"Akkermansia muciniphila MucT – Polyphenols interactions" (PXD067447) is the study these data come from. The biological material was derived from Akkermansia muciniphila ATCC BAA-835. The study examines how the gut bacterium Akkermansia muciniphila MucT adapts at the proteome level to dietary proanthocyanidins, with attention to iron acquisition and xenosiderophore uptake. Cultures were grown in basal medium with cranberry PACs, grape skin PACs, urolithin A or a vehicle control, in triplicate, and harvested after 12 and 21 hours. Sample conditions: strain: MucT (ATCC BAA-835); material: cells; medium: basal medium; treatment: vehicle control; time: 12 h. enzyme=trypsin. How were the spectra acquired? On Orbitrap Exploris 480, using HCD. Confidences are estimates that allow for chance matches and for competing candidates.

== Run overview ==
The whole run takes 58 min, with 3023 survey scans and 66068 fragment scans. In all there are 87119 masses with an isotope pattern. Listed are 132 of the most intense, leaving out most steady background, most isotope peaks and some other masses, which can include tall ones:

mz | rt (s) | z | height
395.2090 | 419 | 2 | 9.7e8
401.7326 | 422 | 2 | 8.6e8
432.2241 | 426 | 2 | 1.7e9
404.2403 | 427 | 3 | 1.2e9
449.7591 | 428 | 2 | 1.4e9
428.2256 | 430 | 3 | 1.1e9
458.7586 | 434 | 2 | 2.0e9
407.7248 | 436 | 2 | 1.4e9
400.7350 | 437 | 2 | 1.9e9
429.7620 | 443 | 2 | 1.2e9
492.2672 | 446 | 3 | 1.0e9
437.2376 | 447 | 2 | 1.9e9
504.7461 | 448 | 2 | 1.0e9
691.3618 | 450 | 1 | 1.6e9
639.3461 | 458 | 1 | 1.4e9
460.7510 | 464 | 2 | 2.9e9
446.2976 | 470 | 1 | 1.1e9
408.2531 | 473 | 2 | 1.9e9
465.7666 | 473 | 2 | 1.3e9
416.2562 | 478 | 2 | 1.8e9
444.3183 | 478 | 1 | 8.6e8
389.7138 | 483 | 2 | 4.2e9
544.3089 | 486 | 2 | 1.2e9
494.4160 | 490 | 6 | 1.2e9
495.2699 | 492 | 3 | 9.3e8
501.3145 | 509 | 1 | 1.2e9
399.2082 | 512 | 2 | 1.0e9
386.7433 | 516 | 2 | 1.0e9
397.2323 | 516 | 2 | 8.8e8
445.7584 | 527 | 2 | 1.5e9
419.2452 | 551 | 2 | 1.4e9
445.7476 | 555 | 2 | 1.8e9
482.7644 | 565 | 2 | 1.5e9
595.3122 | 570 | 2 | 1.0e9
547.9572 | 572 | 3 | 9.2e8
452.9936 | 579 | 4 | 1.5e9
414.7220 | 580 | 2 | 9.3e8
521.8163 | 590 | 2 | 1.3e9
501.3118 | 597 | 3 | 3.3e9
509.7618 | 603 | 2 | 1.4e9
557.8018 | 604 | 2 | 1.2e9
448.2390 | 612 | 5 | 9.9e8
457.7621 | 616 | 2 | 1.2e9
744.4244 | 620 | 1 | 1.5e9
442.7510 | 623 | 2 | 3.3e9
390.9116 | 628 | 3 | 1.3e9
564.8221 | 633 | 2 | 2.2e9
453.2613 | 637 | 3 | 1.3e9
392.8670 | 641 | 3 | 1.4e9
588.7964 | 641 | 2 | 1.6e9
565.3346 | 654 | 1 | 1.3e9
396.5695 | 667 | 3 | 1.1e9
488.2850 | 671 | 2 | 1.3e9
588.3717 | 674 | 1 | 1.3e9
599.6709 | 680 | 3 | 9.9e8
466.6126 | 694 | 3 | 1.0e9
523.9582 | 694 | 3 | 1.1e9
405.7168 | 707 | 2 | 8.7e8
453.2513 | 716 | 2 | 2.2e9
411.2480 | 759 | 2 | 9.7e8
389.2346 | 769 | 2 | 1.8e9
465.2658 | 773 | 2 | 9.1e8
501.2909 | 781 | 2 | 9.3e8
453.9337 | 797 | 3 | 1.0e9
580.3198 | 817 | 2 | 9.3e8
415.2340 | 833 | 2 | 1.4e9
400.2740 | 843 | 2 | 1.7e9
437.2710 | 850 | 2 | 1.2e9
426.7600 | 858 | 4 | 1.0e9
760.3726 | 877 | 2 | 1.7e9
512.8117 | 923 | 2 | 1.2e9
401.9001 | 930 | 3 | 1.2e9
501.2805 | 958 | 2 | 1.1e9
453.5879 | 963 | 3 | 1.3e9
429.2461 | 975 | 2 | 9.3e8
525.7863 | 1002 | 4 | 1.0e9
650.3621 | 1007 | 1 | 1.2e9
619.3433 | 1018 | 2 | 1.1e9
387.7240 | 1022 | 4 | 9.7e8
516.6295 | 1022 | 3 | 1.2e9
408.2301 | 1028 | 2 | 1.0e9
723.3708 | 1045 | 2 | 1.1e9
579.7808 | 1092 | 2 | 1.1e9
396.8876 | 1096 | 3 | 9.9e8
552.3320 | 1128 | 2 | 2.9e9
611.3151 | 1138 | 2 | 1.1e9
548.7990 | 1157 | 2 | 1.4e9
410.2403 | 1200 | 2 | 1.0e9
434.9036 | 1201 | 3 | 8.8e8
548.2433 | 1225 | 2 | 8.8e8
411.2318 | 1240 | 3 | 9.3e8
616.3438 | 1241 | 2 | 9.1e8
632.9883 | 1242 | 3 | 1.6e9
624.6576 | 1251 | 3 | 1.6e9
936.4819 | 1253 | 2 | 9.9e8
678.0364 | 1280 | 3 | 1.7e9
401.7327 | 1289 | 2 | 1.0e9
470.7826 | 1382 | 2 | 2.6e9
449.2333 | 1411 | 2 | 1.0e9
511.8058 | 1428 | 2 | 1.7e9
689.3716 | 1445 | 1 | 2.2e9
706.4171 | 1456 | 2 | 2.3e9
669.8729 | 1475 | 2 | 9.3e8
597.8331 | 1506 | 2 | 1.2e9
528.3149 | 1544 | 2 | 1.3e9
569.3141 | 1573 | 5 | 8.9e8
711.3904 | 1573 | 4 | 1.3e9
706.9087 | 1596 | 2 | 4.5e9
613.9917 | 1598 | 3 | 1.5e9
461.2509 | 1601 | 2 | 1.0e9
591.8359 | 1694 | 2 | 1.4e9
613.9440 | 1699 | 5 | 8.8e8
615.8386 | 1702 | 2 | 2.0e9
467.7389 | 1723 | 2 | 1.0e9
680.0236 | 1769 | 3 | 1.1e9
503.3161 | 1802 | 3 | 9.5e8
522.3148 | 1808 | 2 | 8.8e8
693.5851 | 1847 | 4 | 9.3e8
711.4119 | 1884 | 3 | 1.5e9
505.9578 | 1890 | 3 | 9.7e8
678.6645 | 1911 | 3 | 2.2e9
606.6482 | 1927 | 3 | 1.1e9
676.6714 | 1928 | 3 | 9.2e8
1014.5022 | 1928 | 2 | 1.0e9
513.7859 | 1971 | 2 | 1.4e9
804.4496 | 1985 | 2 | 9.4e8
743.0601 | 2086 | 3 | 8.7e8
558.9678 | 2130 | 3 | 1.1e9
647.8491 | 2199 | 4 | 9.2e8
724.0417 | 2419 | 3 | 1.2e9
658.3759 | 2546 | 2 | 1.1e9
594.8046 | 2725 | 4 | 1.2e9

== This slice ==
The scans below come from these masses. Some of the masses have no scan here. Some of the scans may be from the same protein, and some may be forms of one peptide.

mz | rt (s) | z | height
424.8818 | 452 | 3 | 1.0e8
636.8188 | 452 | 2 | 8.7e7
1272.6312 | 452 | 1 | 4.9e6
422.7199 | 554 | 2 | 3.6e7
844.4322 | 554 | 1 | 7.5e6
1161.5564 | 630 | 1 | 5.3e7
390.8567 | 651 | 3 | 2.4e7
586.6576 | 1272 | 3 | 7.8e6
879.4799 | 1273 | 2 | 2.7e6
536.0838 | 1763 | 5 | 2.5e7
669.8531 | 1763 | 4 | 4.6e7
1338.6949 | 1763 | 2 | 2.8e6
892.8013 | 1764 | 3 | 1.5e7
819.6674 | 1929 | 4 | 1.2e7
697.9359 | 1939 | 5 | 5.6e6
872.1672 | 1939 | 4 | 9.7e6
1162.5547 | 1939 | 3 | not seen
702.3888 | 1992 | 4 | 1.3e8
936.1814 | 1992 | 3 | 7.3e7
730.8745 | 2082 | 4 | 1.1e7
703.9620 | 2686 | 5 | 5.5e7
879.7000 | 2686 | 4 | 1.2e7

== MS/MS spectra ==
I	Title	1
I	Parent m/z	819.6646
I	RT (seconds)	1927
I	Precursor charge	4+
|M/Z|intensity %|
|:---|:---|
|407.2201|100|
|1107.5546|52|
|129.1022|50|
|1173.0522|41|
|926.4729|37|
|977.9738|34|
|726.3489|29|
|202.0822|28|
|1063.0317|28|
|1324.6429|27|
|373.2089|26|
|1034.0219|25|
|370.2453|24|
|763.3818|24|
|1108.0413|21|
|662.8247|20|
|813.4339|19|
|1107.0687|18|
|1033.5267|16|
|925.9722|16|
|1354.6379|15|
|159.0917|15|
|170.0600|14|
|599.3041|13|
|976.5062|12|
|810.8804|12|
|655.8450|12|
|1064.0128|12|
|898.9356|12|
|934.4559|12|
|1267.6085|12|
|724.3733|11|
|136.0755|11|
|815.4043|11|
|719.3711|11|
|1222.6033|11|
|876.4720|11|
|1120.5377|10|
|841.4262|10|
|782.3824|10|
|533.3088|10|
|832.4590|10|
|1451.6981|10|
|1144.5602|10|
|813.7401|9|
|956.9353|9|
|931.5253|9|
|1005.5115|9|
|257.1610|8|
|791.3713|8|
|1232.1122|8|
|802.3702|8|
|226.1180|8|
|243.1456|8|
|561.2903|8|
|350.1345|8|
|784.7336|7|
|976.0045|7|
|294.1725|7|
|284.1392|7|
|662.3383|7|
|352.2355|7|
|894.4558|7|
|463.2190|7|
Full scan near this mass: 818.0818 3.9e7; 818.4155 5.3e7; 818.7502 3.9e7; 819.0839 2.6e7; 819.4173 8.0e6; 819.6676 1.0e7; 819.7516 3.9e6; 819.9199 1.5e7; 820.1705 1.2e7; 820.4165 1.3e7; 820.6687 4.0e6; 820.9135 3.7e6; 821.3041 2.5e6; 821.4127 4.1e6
Best candidate: GAKIYGELVGYGISADAYHLTAPDPEGRGAAR (confidence 99%)
Source protein: 3-oxoacyl-[acyl-carrier-protein] synthase 2 (Amuc_1327, B2UKM8)
Labelled peaks: 136.0755 is imm(Y), 257.1610 is b3, 294.1725 is y6++, 350.1345 is internal-YGE, 352.2355 is b4-H2O, 370.2453 is b4, 407.2201 is y8++, 463.2190 is internal-IYGE, 533.3088 is b5, 561.2903 is y16+++, 599.3041 is y12++, 655.8450 is y13++, 719.3711 is b7, 724.3733 is y14++, 763.3818 is y22+++, 782.3824 is y23+++, 813.4339 is y8, 815.4043 is y24+++, 832.4590 is b8, 841.4262 is y16++, 898.9356 is y17++, 931.5253 is b9, 934.4559 is y18++, 977.9738 is y19++, 1063.0317 is y21++, 1144.5602 is y22++, 1222.6033 is y24++, 1232.1122 is b24++

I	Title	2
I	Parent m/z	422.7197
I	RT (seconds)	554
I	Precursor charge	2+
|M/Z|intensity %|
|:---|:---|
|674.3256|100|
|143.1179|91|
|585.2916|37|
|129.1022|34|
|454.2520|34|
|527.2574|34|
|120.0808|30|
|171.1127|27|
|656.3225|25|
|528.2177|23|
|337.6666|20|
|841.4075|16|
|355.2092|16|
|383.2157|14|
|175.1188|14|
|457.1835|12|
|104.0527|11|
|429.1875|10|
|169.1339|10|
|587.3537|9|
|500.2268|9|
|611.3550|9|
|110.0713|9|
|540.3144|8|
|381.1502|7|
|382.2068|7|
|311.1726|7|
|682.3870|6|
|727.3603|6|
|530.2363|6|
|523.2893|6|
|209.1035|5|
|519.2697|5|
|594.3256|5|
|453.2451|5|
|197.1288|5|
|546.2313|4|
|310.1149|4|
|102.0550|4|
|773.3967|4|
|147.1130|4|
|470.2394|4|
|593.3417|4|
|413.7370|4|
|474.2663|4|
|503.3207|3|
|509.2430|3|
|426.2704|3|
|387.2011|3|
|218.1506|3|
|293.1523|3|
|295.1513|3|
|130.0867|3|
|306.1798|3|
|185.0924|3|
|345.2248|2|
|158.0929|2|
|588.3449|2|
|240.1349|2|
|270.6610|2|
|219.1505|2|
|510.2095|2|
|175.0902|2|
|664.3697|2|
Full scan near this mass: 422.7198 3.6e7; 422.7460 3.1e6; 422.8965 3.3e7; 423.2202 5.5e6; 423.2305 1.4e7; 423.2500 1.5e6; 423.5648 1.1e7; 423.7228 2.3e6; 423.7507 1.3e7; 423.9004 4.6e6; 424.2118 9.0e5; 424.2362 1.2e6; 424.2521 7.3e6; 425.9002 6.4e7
Best candidate: AVFGDHAK (confidence 99%)
Source protein: 3-oxoacyl-[acyl-carrier-protein] synthase 2 (Amuc_1327, B2UKM8)
Labelled peaks: 110.0713 is imm(H), 120.0808 is imm(F), 129.1022 is y1-H2O, 130.0867 is y1-NH3, 143.1179 is a2, 147.1130 is y1, 171.1127 is b2, 209.1035 is internal-HA, 218.1506 is y2, 310.1149 is internal-GDH, 337.6666 is y6++, 355.2092 is y3, 381.1502 is internal-GDHA, 387.2011 is y7++, 457.1835 is internal-FGDH, 470.2394 is y4, 509.2430 is y5-H2O, 527.2574 is y5, 656.3225 is y6-H2O, 674.3256 is y6, 773.3967 is y7
Apparently also in the isolation window: KTPVNAAMAAHR (3+, m/z 422.90): 175.1188 is y1, 383.2157 is y3, 426.2704 is b4, 454.2520 is y4, 540.3144 is b5, 585.2916 is y5, 611.3550 is b6, 682.3870 is b7, 841.4075 is y8

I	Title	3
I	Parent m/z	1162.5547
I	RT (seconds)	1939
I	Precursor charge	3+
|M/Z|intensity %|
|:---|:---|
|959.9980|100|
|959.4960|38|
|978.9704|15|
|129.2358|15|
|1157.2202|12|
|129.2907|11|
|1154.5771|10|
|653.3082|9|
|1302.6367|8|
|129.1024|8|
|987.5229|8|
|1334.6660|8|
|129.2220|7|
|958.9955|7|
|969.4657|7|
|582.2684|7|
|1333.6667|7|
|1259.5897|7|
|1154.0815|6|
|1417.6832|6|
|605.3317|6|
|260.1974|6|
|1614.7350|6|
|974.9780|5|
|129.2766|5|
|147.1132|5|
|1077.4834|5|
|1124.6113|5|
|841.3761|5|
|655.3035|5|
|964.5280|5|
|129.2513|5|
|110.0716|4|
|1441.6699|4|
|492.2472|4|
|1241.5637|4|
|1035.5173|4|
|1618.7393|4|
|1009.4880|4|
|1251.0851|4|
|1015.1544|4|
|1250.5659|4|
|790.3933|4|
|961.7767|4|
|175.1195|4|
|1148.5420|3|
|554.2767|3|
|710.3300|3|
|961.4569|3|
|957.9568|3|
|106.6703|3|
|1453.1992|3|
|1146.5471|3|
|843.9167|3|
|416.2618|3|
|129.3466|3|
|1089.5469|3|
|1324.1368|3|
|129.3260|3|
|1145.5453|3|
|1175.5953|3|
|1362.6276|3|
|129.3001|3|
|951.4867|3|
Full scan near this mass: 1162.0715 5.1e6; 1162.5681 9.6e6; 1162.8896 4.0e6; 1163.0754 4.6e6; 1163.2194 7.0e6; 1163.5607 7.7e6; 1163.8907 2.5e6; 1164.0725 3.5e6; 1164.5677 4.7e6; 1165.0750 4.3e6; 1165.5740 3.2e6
Best candidate: MALEHAGMKPEDIDYVNTHGTSTPLGDICEIK (confidence 90%)
Source protein: 3-oxoacyl-[acyl-carrier-protein] synthase 2 (Amuc_1327, B2UKM8)
Labelled peaks: 110.0716 is imm(H), 129.1024 is y1-H2O, 147.1132 is y1, 260.1974 is y2, 492.2472 is y4, 554.2767 is a5, 582.2684 is b5, 605.3317 is y5, 653.3082 is b6, 710.3300 is b7, 841.3761 is b8, 957.9568 is b17++, 969.4657 is b9, 987.5229 is y9, 1175.5953 is y11, 1241.5637 is b23-NH3++, 1250.5659 is y23-NH3++, 1333.6667 is y13, 1334.6660 is y13 M+1

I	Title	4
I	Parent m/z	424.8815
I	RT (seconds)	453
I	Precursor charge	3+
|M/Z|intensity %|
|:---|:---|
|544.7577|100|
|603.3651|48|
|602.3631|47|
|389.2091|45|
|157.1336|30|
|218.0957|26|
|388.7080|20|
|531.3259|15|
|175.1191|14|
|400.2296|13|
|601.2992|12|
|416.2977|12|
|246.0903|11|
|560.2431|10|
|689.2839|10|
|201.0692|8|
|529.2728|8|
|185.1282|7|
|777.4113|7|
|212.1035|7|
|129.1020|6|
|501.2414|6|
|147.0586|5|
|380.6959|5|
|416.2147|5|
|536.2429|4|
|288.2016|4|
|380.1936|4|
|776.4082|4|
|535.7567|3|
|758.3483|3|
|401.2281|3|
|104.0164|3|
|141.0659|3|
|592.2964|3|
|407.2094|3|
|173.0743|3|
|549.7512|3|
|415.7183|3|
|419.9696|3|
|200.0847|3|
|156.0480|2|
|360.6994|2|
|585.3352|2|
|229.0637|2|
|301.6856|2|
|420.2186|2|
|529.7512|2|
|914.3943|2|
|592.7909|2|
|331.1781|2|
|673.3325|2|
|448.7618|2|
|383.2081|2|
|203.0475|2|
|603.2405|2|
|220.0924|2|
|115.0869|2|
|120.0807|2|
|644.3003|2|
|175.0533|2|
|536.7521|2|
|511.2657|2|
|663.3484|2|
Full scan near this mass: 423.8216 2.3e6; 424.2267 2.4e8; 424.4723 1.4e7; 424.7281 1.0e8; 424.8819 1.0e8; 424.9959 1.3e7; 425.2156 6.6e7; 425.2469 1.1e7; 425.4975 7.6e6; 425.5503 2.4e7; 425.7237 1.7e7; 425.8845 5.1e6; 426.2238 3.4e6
Best candidate: ALSSRNDEPQR (confidence 99%)
Source protein: 3-oxoacyl-[acyl-carrier-protein] synthase 2 (Amuc_1327, B2UKM8)
Labelled peaks: 157.1336 is a2, 175.1191 is y1, 185.1282 is b2, 383.2081 is y3-NH3, 400.2296 is y3, 501.2414 is y8++, 511.2657 is y4-H2O, 529.2728 is y4, 535.7567 is y9-H2O++, 536.2429 is y9-NH3++, 544.7577 is y9++, 592.2964 is y10-H2O++, 592.7909 is y10-NH3++, 601.2992 is y10++, 644.3003 is y5, 758.3483 is y6

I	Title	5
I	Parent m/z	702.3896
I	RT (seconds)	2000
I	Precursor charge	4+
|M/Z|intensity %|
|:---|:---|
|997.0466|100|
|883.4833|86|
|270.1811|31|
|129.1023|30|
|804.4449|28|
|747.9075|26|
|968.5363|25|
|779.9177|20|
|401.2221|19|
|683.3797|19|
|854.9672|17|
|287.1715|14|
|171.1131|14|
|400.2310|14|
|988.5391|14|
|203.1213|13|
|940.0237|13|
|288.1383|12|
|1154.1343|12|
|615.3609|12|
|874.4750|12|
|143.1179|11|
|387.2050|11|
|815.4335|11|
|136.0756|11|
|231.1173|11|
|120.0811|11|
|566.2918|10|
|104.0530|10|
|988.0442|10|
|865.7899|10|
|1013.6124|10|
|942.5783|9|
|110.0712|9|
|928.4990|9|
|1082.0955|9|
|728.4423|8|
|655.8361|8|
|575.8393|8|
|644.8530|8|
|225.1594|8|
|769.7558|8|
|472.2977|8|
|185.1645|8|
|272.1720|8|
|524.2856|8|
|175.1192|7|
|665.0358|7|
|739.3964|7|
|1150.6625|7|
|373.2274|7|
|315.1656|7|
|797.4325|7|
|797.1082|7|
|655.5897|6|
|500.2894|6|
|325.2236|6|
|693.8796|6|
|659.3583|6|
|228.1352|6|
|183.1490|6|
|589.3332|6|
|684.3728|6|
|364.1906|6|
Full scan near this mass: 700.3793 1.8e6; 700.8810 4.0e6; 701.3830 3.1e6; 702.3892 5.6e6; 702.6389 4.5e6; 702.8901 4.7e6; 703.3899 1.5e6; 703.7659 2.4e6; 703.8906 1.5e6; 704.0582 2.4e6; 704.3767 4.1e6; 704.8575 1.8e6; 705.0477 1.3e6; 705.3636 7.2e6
Best candidate: IGVMVGSGIGGLGTLESQHATLLSKGPAR (confidence 99%)
Source protein: 3-oxoacyl-[acyl-carrier-protein] synthase 2 (Amuc_1327, B2UKM8)
Labelled peaks: 104.0530 is imm(M), 110.0712 is imm(H), 143.1179 is a2, 171.1131 is b2, 175.1192 is y1, 203.1213 is internal-VM-CO, 228.1352 is internal-GIG, 231.1173 is internal-VM, 270.1811 is b3, 288.1383 is internal-GVM, 315.1656 is internal-GSGI, 373.2274 is a4, 387.2050 is internal-GVMV, 400.2310 is y4, 401.2221 is b4, 472.2977 is a5, 500.2894 is b5, 575.8393 is y11++, 589.3332 is y17+++, 615.3609 is y6, 665.0358 is y20+++, 683.3797 is y13++, 728.4423 is y7, 739.3964 is y14-NH3++, 747.9075 is y14++, 769.7558 is y24+++, 804.4449 is y15++, 854.9672 is y16++, 874.4750 is y17-H2O++, 883.4833 is y17++, 928.4990 is b11, 940.0237 is y18++, 942.5783 is y9, 968.5363 is y19++, 988.0442 is y20-H2O++, 988.5391 is y20-NH3++, 997.0466 is y20++, 1013.6124 is y10, 1082.0955 is y22++, 1150.6625 is y11, 1154.1343 is y24++

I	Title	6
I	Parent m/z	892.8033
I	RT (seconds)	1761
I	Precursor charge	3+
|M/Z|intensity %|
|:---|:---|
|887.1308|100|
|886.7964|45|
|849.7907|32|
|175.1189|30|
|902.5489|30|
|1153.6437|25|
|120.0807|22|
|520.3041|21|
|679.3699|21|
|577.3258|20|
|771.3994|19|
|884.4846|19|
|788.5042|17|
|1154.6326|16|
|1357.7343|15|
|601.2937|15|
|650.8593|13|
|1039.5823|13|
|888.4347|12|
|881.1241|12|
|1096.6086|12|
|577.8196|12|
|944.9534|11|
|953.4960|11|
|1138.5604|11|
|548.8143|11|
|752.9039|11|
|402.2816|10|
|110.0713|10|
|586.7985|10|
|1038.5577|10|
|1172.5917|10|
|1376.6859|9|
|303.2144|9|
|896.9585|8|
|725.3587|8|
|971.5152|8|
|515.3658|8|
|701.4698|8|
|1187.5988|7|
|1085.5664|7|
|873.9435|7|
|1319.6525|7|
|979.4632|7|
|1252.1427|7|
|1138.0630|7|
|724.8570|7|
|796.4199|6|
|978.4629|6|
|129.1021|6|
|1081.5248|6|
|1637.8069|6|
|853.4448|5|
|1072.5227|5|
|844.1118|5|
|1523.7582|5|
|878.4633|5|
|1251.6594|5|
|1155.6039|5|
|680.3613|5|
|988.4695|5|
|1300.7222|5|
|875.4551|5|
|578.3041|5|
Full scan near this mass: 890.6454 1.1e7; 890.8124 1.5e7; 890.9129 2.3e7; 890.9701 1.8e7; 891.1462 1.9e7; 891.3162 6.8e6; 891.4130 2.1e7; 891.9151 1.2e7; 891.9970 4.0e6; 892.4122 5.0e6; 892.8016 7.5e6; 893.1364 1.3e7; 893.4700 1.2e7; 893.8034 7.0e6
Best candidate: ETRVDAVLSNSFGFGGHNSSVIVKR (confidence 99%)
Source protein: 3-oxoacyl-[acyl-carrier-protein] synthase 2 (Amuc_1327, B2UKM8)
Labelled peaks: 110.0713 is imm(H), 120.0807 is imm(F), 175.1189 is y1, 303.2144 is y2, 402.2816 is y3, 515.3658 is y4, 520.3041 is y9++, 548.8143 is y10++, 577.3258 is y11++, 586.7985 is b11++, 601.2937 is b5, 650.8593 is y12++, 679.3699 is y13++, 701.4698 is y6, 752.9039 is y14++, 771.3994 is b7, 788.5042 is y7, 796.4199 is y15++, 849.7907 is y24+++, 853.4448 is y16++, 884.4846 is b8, 886.7964 is parent-H2O+++, 887.1308 is parent-NH3+++, 888.4347 is y17-NH3++, 896.9585 is y17++, 902.5489 is y8, 944.9534 is b18++, 953.4960 is y18++, 971.5152 is b9, 979.4632 is b19-H2O++, 988.4695 is b19++, 1038.5577 is y20++, 1072.5227 is b21-H2O++, 1081.5248 is b21++, 1085.5664 is b10, 1096.6086 is y10, 1138.0630 is b22++, 1138.5604 is b22++ M+1, 1153.6437 is y11, 1172.5917 is b11, 1187.5988 is b23++, 1251.6594 is b24++, 1300.7222 is y12, 1319.6525 is b12, 1357.7343 is y13, 1376.6859 is b13, 1523.7582 is b14, 1637.8069 is b16

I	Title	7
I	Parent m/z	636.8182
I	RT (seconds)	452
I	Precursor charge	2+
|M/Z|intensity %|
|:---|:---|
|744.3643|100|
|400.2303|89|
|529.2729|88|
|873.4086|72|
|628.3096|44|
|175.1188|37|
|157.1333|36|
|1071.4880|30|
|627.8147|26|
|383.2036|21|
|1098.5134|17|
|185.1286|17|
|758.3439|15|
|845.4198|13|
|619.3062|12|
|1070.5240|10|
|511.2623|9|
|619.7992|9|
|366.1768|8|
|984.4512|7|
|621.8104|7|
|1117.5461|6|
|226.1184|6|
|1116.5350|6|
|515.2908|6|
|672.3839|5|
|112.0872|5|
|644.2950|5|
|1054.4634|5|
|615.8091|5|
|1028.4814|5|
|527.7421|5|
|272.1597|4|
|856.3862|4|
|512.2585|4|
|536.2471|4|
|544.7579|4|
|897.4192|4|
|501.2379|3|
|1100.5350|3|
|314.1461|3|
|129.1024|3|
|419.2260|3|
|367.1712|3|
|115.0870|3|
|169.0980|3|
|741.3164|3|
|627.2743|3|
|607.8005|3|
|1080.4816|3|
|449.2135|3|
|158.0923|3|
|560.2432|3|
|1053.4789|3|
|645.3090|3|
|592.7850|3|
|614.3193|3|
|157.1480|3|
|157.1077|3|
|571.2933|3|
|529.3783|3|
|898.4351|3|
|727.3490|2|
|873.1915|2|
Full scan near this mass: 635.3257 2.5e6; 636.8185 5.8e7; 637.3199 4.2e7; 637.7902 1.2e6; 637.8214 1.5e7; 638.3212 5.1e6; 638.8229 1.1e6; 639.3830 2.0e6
Same neutral mass as scan 4, in a different charge state and at about the same time. The peaks in common include scan 4's b2, y1, y3, y4, y5, y6, y8++ and y9++.
Best candidate: ALSSRNDEPQR (confidence 99%)
Source protein: 3-oxoacyl-[acyl-carrier-protein] synthase 2 (Amuc_1327, B2UKM8)
Labelled peaks: 112.0872 is imm(R-NH3), 157.1077 is y1-H2O, 157.1333 is a2, 158.0923 is y1-NH3, 175.1188 is y1, 185.1286 is b2, 226.1184 is internal-PQ, 272.1597 is b3, 383.2036 is y3-NH3, 400.2303 is y3, 449.2135 is y7-NH3++, 501.2379 is y8++, 511.2623 is y4-H2O, 515.2908 is b5, 529.2729 is y4, 536.2471 is y9-NH3++, 544.7579 is y9++, 592.7850 is y10-NH3++, 627.2743 is y5-NH3, 627.8147 is parent-H2O++, 628.3096 is parent-NH3++, 644.2950 is y5, 741.3164 is y6-NH3, 744.3643 is b7, 758.3439 is y6, 856.3862 is b8-NH3, 873.4086 is b8, 897.4192 is y7-NH3, 984.4512 is y8-NH3, 1070.5240 is a10, 1071.4880 is y9-NH3, 1098.5134 is b10

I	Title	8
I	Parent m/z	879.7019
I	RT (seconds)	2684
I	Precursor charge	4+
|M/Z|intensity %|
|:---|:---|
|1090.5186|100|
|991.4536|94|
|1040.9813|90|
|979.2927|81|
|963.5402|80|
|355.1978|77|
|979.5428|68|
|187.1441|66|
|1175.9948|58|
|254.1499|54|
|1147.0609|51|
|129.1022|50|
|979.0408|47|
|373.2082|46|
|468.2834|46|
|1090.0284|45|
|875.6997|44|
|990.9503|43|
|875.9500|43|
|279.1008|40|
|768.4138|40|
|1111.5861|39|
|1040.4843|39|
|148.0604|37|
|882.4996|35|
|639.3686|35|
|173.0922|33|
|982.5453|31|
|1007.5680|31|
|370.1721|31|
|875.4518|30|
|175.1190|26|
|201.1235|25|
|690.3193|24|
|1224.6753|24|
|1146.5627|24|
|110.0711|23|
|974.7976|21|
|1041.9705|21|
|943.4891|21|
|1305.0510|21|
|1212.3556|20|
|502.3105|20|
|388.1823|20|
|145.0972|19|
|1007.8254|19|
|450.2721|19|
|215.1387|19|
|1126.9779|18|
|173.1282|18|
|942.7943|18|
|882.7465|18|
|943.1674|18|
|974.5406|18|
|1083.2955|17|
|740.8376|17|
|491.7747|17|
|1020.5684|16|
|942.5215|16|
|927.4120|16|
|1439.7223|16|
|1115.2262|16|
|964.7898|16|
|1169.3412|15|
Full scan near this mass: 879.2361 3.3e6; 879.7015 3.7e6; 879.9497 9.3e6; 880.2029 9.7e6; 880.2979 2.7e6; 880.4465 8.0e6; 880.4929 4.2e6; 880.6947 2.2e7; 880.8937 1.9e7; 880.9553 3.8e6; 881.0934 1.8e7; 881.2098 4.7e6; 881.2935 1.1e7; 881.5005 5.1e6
Best candidate: ASRPYDVDRDGFVMGEGAGVVILETLEHAQKR (confidence 90%)
Source protein: 3-oxoacyl-[acyl-carrier-protein] synthase 2 (Amuc_1327, B2UKM8)
Labelled peaks: 110.0711 is imm(H), 175.1190 is y1, 491.7747 is y8++, 502.3105 is y4, 639.3686 is y5, 690.3193 is b6, 768.4138 is y6, 875.4518 is parent-NH3++++, 875.6997 is parent-NH3++++ M+1, 875.9500 is parent-NH3++++ M+2, 982.5453 is y8, 990.9503 is b19++, 991.4536 is b19++ M+1, 1040.4843 is b20++, 1040.9813 is b20++ M+1, 1090.0284 is b21++, 1111.5861 is y9, 1146.5627 is b22++, 1147.0609 is b22++ M+1, 1224.6753 is y10

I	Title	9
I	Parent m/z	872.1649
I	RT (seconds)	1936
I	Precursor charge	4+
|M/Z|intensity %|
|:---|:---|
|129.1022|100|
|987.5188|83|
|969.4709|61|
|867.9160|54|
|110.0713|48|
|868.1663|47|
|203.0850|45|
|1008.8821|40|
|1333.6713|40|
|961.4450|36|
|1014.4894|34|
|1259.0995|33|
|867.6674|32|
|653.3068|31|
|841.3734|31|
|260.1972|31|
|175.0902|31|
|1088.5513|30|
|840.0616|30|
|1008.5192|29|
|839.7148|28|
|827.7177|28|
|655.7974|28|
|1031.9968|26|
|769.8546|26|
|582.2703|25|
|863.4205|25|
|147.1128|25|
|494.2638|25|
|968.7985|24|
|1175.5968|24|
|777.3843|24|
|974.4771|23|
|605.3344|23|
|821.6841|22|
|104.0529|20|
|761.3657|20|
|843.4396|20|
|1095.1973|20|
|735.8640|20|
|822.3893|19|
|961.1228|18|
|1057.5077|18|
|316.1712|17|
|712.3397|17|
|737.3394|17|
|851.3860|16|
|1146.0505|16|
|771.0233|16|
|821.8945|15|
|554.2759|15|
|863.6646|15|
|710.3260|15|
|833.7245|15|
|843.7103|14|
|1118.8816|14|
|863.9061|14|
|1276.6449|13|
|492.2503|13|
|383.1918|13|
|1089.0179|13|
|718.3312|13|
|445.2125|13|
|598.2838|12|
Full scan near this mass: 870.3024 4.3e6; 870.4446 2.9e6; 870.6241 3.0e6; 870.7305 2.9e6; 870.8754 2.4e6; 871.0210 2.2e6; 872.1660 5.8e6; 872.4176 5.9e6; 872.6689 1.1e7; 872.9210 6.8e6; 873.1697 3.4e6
Same neutral mass as scan 3, at another charge and at about the same time. Recurring here: that scan's b9, y1, y2, y4, y5, y9, y11 and y13.
Best candidate: MALEHAGMKPEDIDYVNTHGTSTPLGDICEIK (confidence 99%)
Source protein: 3-oxoacyl-[acyl-carrier-protein] synthase 2 (Amuc_1327, B2UKM8)
Labelled peaks: 104.0529 is imm(M), 110.0713 is imm(H), 129.1022 is y1-H2O, 147.1128 is y1, 175.0902 is a2, 203.0850 is b2, 260.1972 is y2, 316.1712 is b3, 383.1918 is internal-PLGD, 445.2125 is b4, 492.2503 is y4, 494.2638 is y9++, 554.2759 is a5, 582.2703 is b5, 598.2838 is b11++, 605.3344 is y5, 653.3068 is b6, 655.7974 is b12++, 710.3260 is b7, 712.3397 is b13++, 718.3312 is b19+++, 735.8640 is y14++, 737.3394 is b20+++, 769.8546 is b14++, 771.0233 is b21+++, 777.3843 is y7, 833.7245 is b23+++, 841.3734 is b8, 851.3860 is b15++, 867.6674 is parent-H2O++++, 867.9160 is parent-NH3++++, 868.1663 is parent-NH3++++ M+1, 961.1228 is b27+++, 968.7985 is y27+++, 969.4709 is b9, 974.4771 is y18++, 987.5188 is y9, 1014.4894 is y28+++, 1031.9968 is y19++, 1057.5077 is y29+++, 1095.1973 is y30+++, 1118.8816 is y31+++, 1146.0505 is y21++, 1175.5968 is y11, 1259.0995 is y23++, 1276.6449 is y12, 1333.6713 is y13

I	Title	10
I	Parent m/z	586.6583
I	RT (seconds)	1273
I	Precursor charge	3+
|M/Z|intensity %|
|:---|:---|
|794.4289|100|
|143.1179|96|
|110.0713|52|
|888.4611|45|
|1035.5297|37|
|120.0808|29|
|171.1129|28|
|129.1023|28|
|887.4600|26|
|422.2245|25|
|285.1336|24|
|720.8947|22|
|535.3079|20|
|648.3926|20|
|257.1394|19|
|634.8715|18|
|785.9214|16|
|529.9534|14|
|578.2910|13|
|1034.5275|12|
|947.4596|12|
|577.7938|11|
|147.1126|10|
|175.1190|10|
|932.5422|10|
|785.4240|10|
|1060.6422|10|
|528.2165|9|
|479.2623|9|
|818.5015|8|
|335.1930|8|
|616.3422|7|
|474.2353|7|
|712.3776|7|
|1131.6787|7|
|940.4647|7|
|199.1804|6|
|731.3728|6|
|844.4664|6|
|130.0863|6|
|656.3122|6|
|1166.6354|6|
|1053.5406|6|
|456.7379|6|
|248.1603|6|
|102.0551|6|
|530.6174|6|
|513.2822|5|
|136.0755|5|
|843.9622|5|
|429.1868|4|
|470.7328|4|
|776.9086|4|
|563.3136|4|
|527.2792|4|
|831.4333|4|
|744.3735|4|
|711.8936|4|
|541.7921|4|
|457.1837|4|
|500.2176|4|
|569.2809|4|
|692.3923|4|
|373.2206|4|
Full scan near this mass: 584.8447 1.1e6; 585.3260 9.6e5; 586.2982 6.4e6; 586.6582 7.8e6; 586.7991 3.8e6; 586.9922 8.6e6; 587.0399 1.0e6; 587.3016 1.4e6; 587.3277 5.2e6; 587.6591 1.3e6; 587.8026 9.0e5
Compared with scan 2, this peptide measures about 913.53 Da heavier. The peaks in common include scan 2's b2 and y1. Moved by the same mass, divided by the ion's charge: scan 2's y2 to 1131.6787 (y11 here), y6++ to 794.4289 (y15++ here), y7++ to 843.9622 (y16++ here).
Best candidate: AVFGDHAKNGLLISSTK (confidence 99%)
Source protein: 3-oxoacyl-[acyl-carrier-protein] synthase 2 (Amuc_1327, B2UKM8)
Labelled peaks: 110.0713 is imm(H), 120.0808 is imm(F), 129.1023 is y1-H2O, 130.0863 is y1-NH3, 143.1179 is a2, 147.1126 is y1, 171.1129 is b2, 248.1603 is y2, 335.1930 is y3, 422.2245 is y4, 457.1837 is internal-FGDH, 470.7328 is b9++, 529.9534 is y15+++, 535.3079 is y5, 634.8715 is y12++, 648.3926 is y6, 711.8936 is y14-H2O++, 720.8947 is y14++, 785.4240 is y15-H2O++, 785.9214 is y15-NH3++, 794.4289 is y15++, 818.5015 is y8, 843.9622 is y16++, 844.4664 is y16++ M+1, 932.5422 is y9, 940.4647 is b9, 1060.6422 is y10, 1131.6787 is y11
Apparently also in the isolation window: HFGVDLEQAR (2+, m/z 586.30): 175.1190 is y1, 285.1336 is b2, 616.3422 is y5, 731.3728 is y6, 887.4600 is y8, 1034.5275 is y9

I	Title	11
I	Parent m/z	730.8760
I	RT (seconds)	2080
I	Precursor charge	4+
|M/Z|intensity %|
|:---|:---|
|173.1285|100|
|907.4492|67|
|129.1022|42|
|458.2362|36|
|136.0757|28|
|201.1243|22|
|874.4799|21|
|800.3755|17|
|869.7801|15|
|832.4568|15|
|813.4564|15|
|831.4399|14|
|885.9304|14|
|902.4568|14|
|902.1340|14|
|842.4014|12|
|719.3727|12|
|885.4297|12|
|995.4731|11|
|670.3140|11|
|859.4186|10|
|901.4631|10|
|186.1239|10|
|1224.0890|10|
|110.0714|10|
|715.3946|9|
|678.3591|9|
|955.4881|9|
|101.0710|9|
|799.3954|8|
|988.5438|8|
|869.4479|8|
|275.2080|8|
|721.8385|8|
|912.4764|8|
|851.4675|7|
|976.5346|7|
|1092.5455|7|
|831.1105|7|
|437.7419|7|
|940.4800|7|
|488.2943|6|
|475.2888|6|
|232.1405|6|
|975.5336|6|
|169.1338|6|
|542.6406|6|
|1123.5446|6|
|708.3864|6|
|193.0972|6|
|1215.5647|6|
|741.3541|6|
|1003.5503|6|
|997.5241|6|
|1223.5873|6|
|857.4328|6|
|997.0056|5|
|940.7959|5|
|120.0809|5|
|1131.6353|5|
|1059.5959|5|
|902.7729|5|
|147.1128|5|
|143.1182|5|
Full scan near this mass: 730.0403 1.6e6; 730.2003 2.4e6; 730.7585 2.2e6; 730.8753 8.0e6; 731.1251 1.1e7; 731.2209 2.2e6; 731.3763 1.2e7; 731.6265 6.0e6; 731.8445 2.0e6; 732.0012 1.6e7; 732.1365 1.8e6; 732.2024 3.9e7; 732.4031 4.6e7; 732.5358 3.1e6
Best candidate: GAKIYGELVGYGISADAYHLTAPDPEGR (confidence 90%)
Source protein: 3-oxoacyl-[acyl-carrier-protein] synthase 2 (Amuc_1327, B2UKM8)
Labelled peaks: 101.0710 is a2, 110.0714 is imm(H), 120.0809 is b3-H2O++, 136.0757 is imm(Y), 232.1405 is y2, 458.2362 is y4, 670.3140 is y6, 719.3727 is b7, 741.3541 is y7, 800.3755 is y15++, 832.4568 is b8, 842.4014 is y8, 885.4297 is y17++, 885.9304 is y17++ M+1, 955.4881 is y9, 988.5438 is b10, 995.4731 is y19++, 1092.5455 is y10

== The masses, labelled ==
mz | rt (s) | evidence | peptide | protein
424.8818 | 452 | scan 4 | ALSSRNDEPQR | 3-oxoacyl-[acyl-carrier-protein] synthase 2 (B2UKM8)
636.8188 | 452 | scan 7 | ALSSRNDEPQR | 3-oxoacyl-[acyl-carrier-protein] synthase 2 (B2UKM8)
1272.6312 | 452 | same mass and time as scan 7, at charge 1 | ALSSRNDEPQR | 3-oxoacyl-[acyl-carrier-protein] synthase 2 (B2UKM8)
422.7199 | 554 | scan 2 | AVFGDHAK | 3-oxoacyl-[acyl-carrier-protein] synthase 2 (B2UKM8)
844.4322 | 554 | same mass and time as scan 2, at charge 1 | AVFGDHAK | 3-oxoacyl-[acyl-carrier-protein] synthase 2 (B2UKM8)
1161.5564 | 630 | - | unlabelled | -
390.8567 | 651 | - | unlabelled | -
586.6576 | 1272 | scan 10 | AVFGDHAKNGLLISSTK | 3-oxoacyl-[acyl-carrier-protein] synthase 2 (B2UKM8)
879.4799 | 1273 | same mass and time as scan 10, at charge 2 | AVFGDHAKNGLLISSTK | 3-oxoacyl-[acyl-carrier-protein] synthase 2 (B2UKM8)
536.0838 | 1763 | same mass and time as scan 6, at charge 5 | ETRVDAVLSNSFGFGGHNSSVIVKR | 3-oxoacyl-[acyl-carrier-protein] synthase 2 (B2UKM8)
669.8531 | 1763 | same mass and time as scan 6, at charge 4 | ETRVDAVLSNSFGFGGHNSSVIVKR | 3-oxoacyl-[acyl-carrier-protein] synthase 2 (B2UKM8)
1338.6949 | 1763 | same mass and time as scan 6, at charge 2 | ETRVDAVLSNSFGFGGHNSSVIVKR | 3-oxoacyl-[acyl-carrier-protein] synthase 2 (B2UKM8)
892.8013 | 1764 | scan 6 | ETRVDAVLSNSFGFGGHNSSVIVKR | 3-oxoacyl-[acyl-carrier-protein] synthase 2 (B2UKM8)
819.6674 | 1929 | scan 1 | GAKIYGELVGYGISADAYHLTAPDPEGRGAAR | 3-oxoacyl-[acyl-carrier-protein] synthase 2 (B2UKM8)
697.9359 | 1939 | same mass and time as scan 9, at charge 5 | MALEHAGMKPEDIDYVNTHGTSTPLGDICEIK | 3-oxoacyl-[acyl-carrier-protein] synthase 2 (B2UKM8)
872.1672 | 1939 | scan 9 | MALEHAGMKPEDIDYVNTHGTSTPLGDICEIK | 3-oxoacyl-[acyl-carrier-protein] synthase 2 (B2UKM8)
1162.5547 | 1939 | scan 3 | MALEHAGMKPEDIDYVNTHGTSTPLGDICEIK | 3-oxoacyl-[acyl-carrier-protein] synthase 2 (B2UKM8)
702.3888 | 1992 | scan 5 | IGVMVGSGIGGLGTLESQHATLLSKGPAR | 3-oxoacyl-[acyl-carrier-protein] synthase 2 (B2UKM8)
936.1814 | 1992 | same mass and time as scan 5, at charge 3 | IGVMVGSGIGGLGTLESQHATLLSKGPAR | 3-oxoacyl-[acyl-carrier-protein] synthase 2 (B2UKM8)
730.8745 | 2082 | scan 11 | GAKIYGELVGYGISADAYHLTAPDPEGR | 3-oxoacyl-[acyl-carrier-protein] synthase 2 (B2UKM8)
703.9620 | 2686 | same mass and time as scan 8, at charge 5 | ASRPYDVDRDGFVMGEGAGVVILETLEHAQKR | 3-oxoacyl-[acyl-carrier-protein] synthase 2 (B2UKM8)
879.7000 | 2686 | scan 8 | ASRPYDVDRDGFVMGEGAGVVILETLEHAQKR | 3-oxoacyl-[acyl-carrier-protein] synthase 2 (B2UKM8)

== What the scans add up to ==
- Scans 1, 2, 3, 4, 5, 6, 7, 8, 9, 10 and 11: 9 peptides of 3-oxoacyl-[acyl-carrier-protein] synthase 2 (Amuc_1327, B2UKM8). These scans cover residues 102-130, 209-283, 287-318, 322-338 and 389-413 of its 415 residues.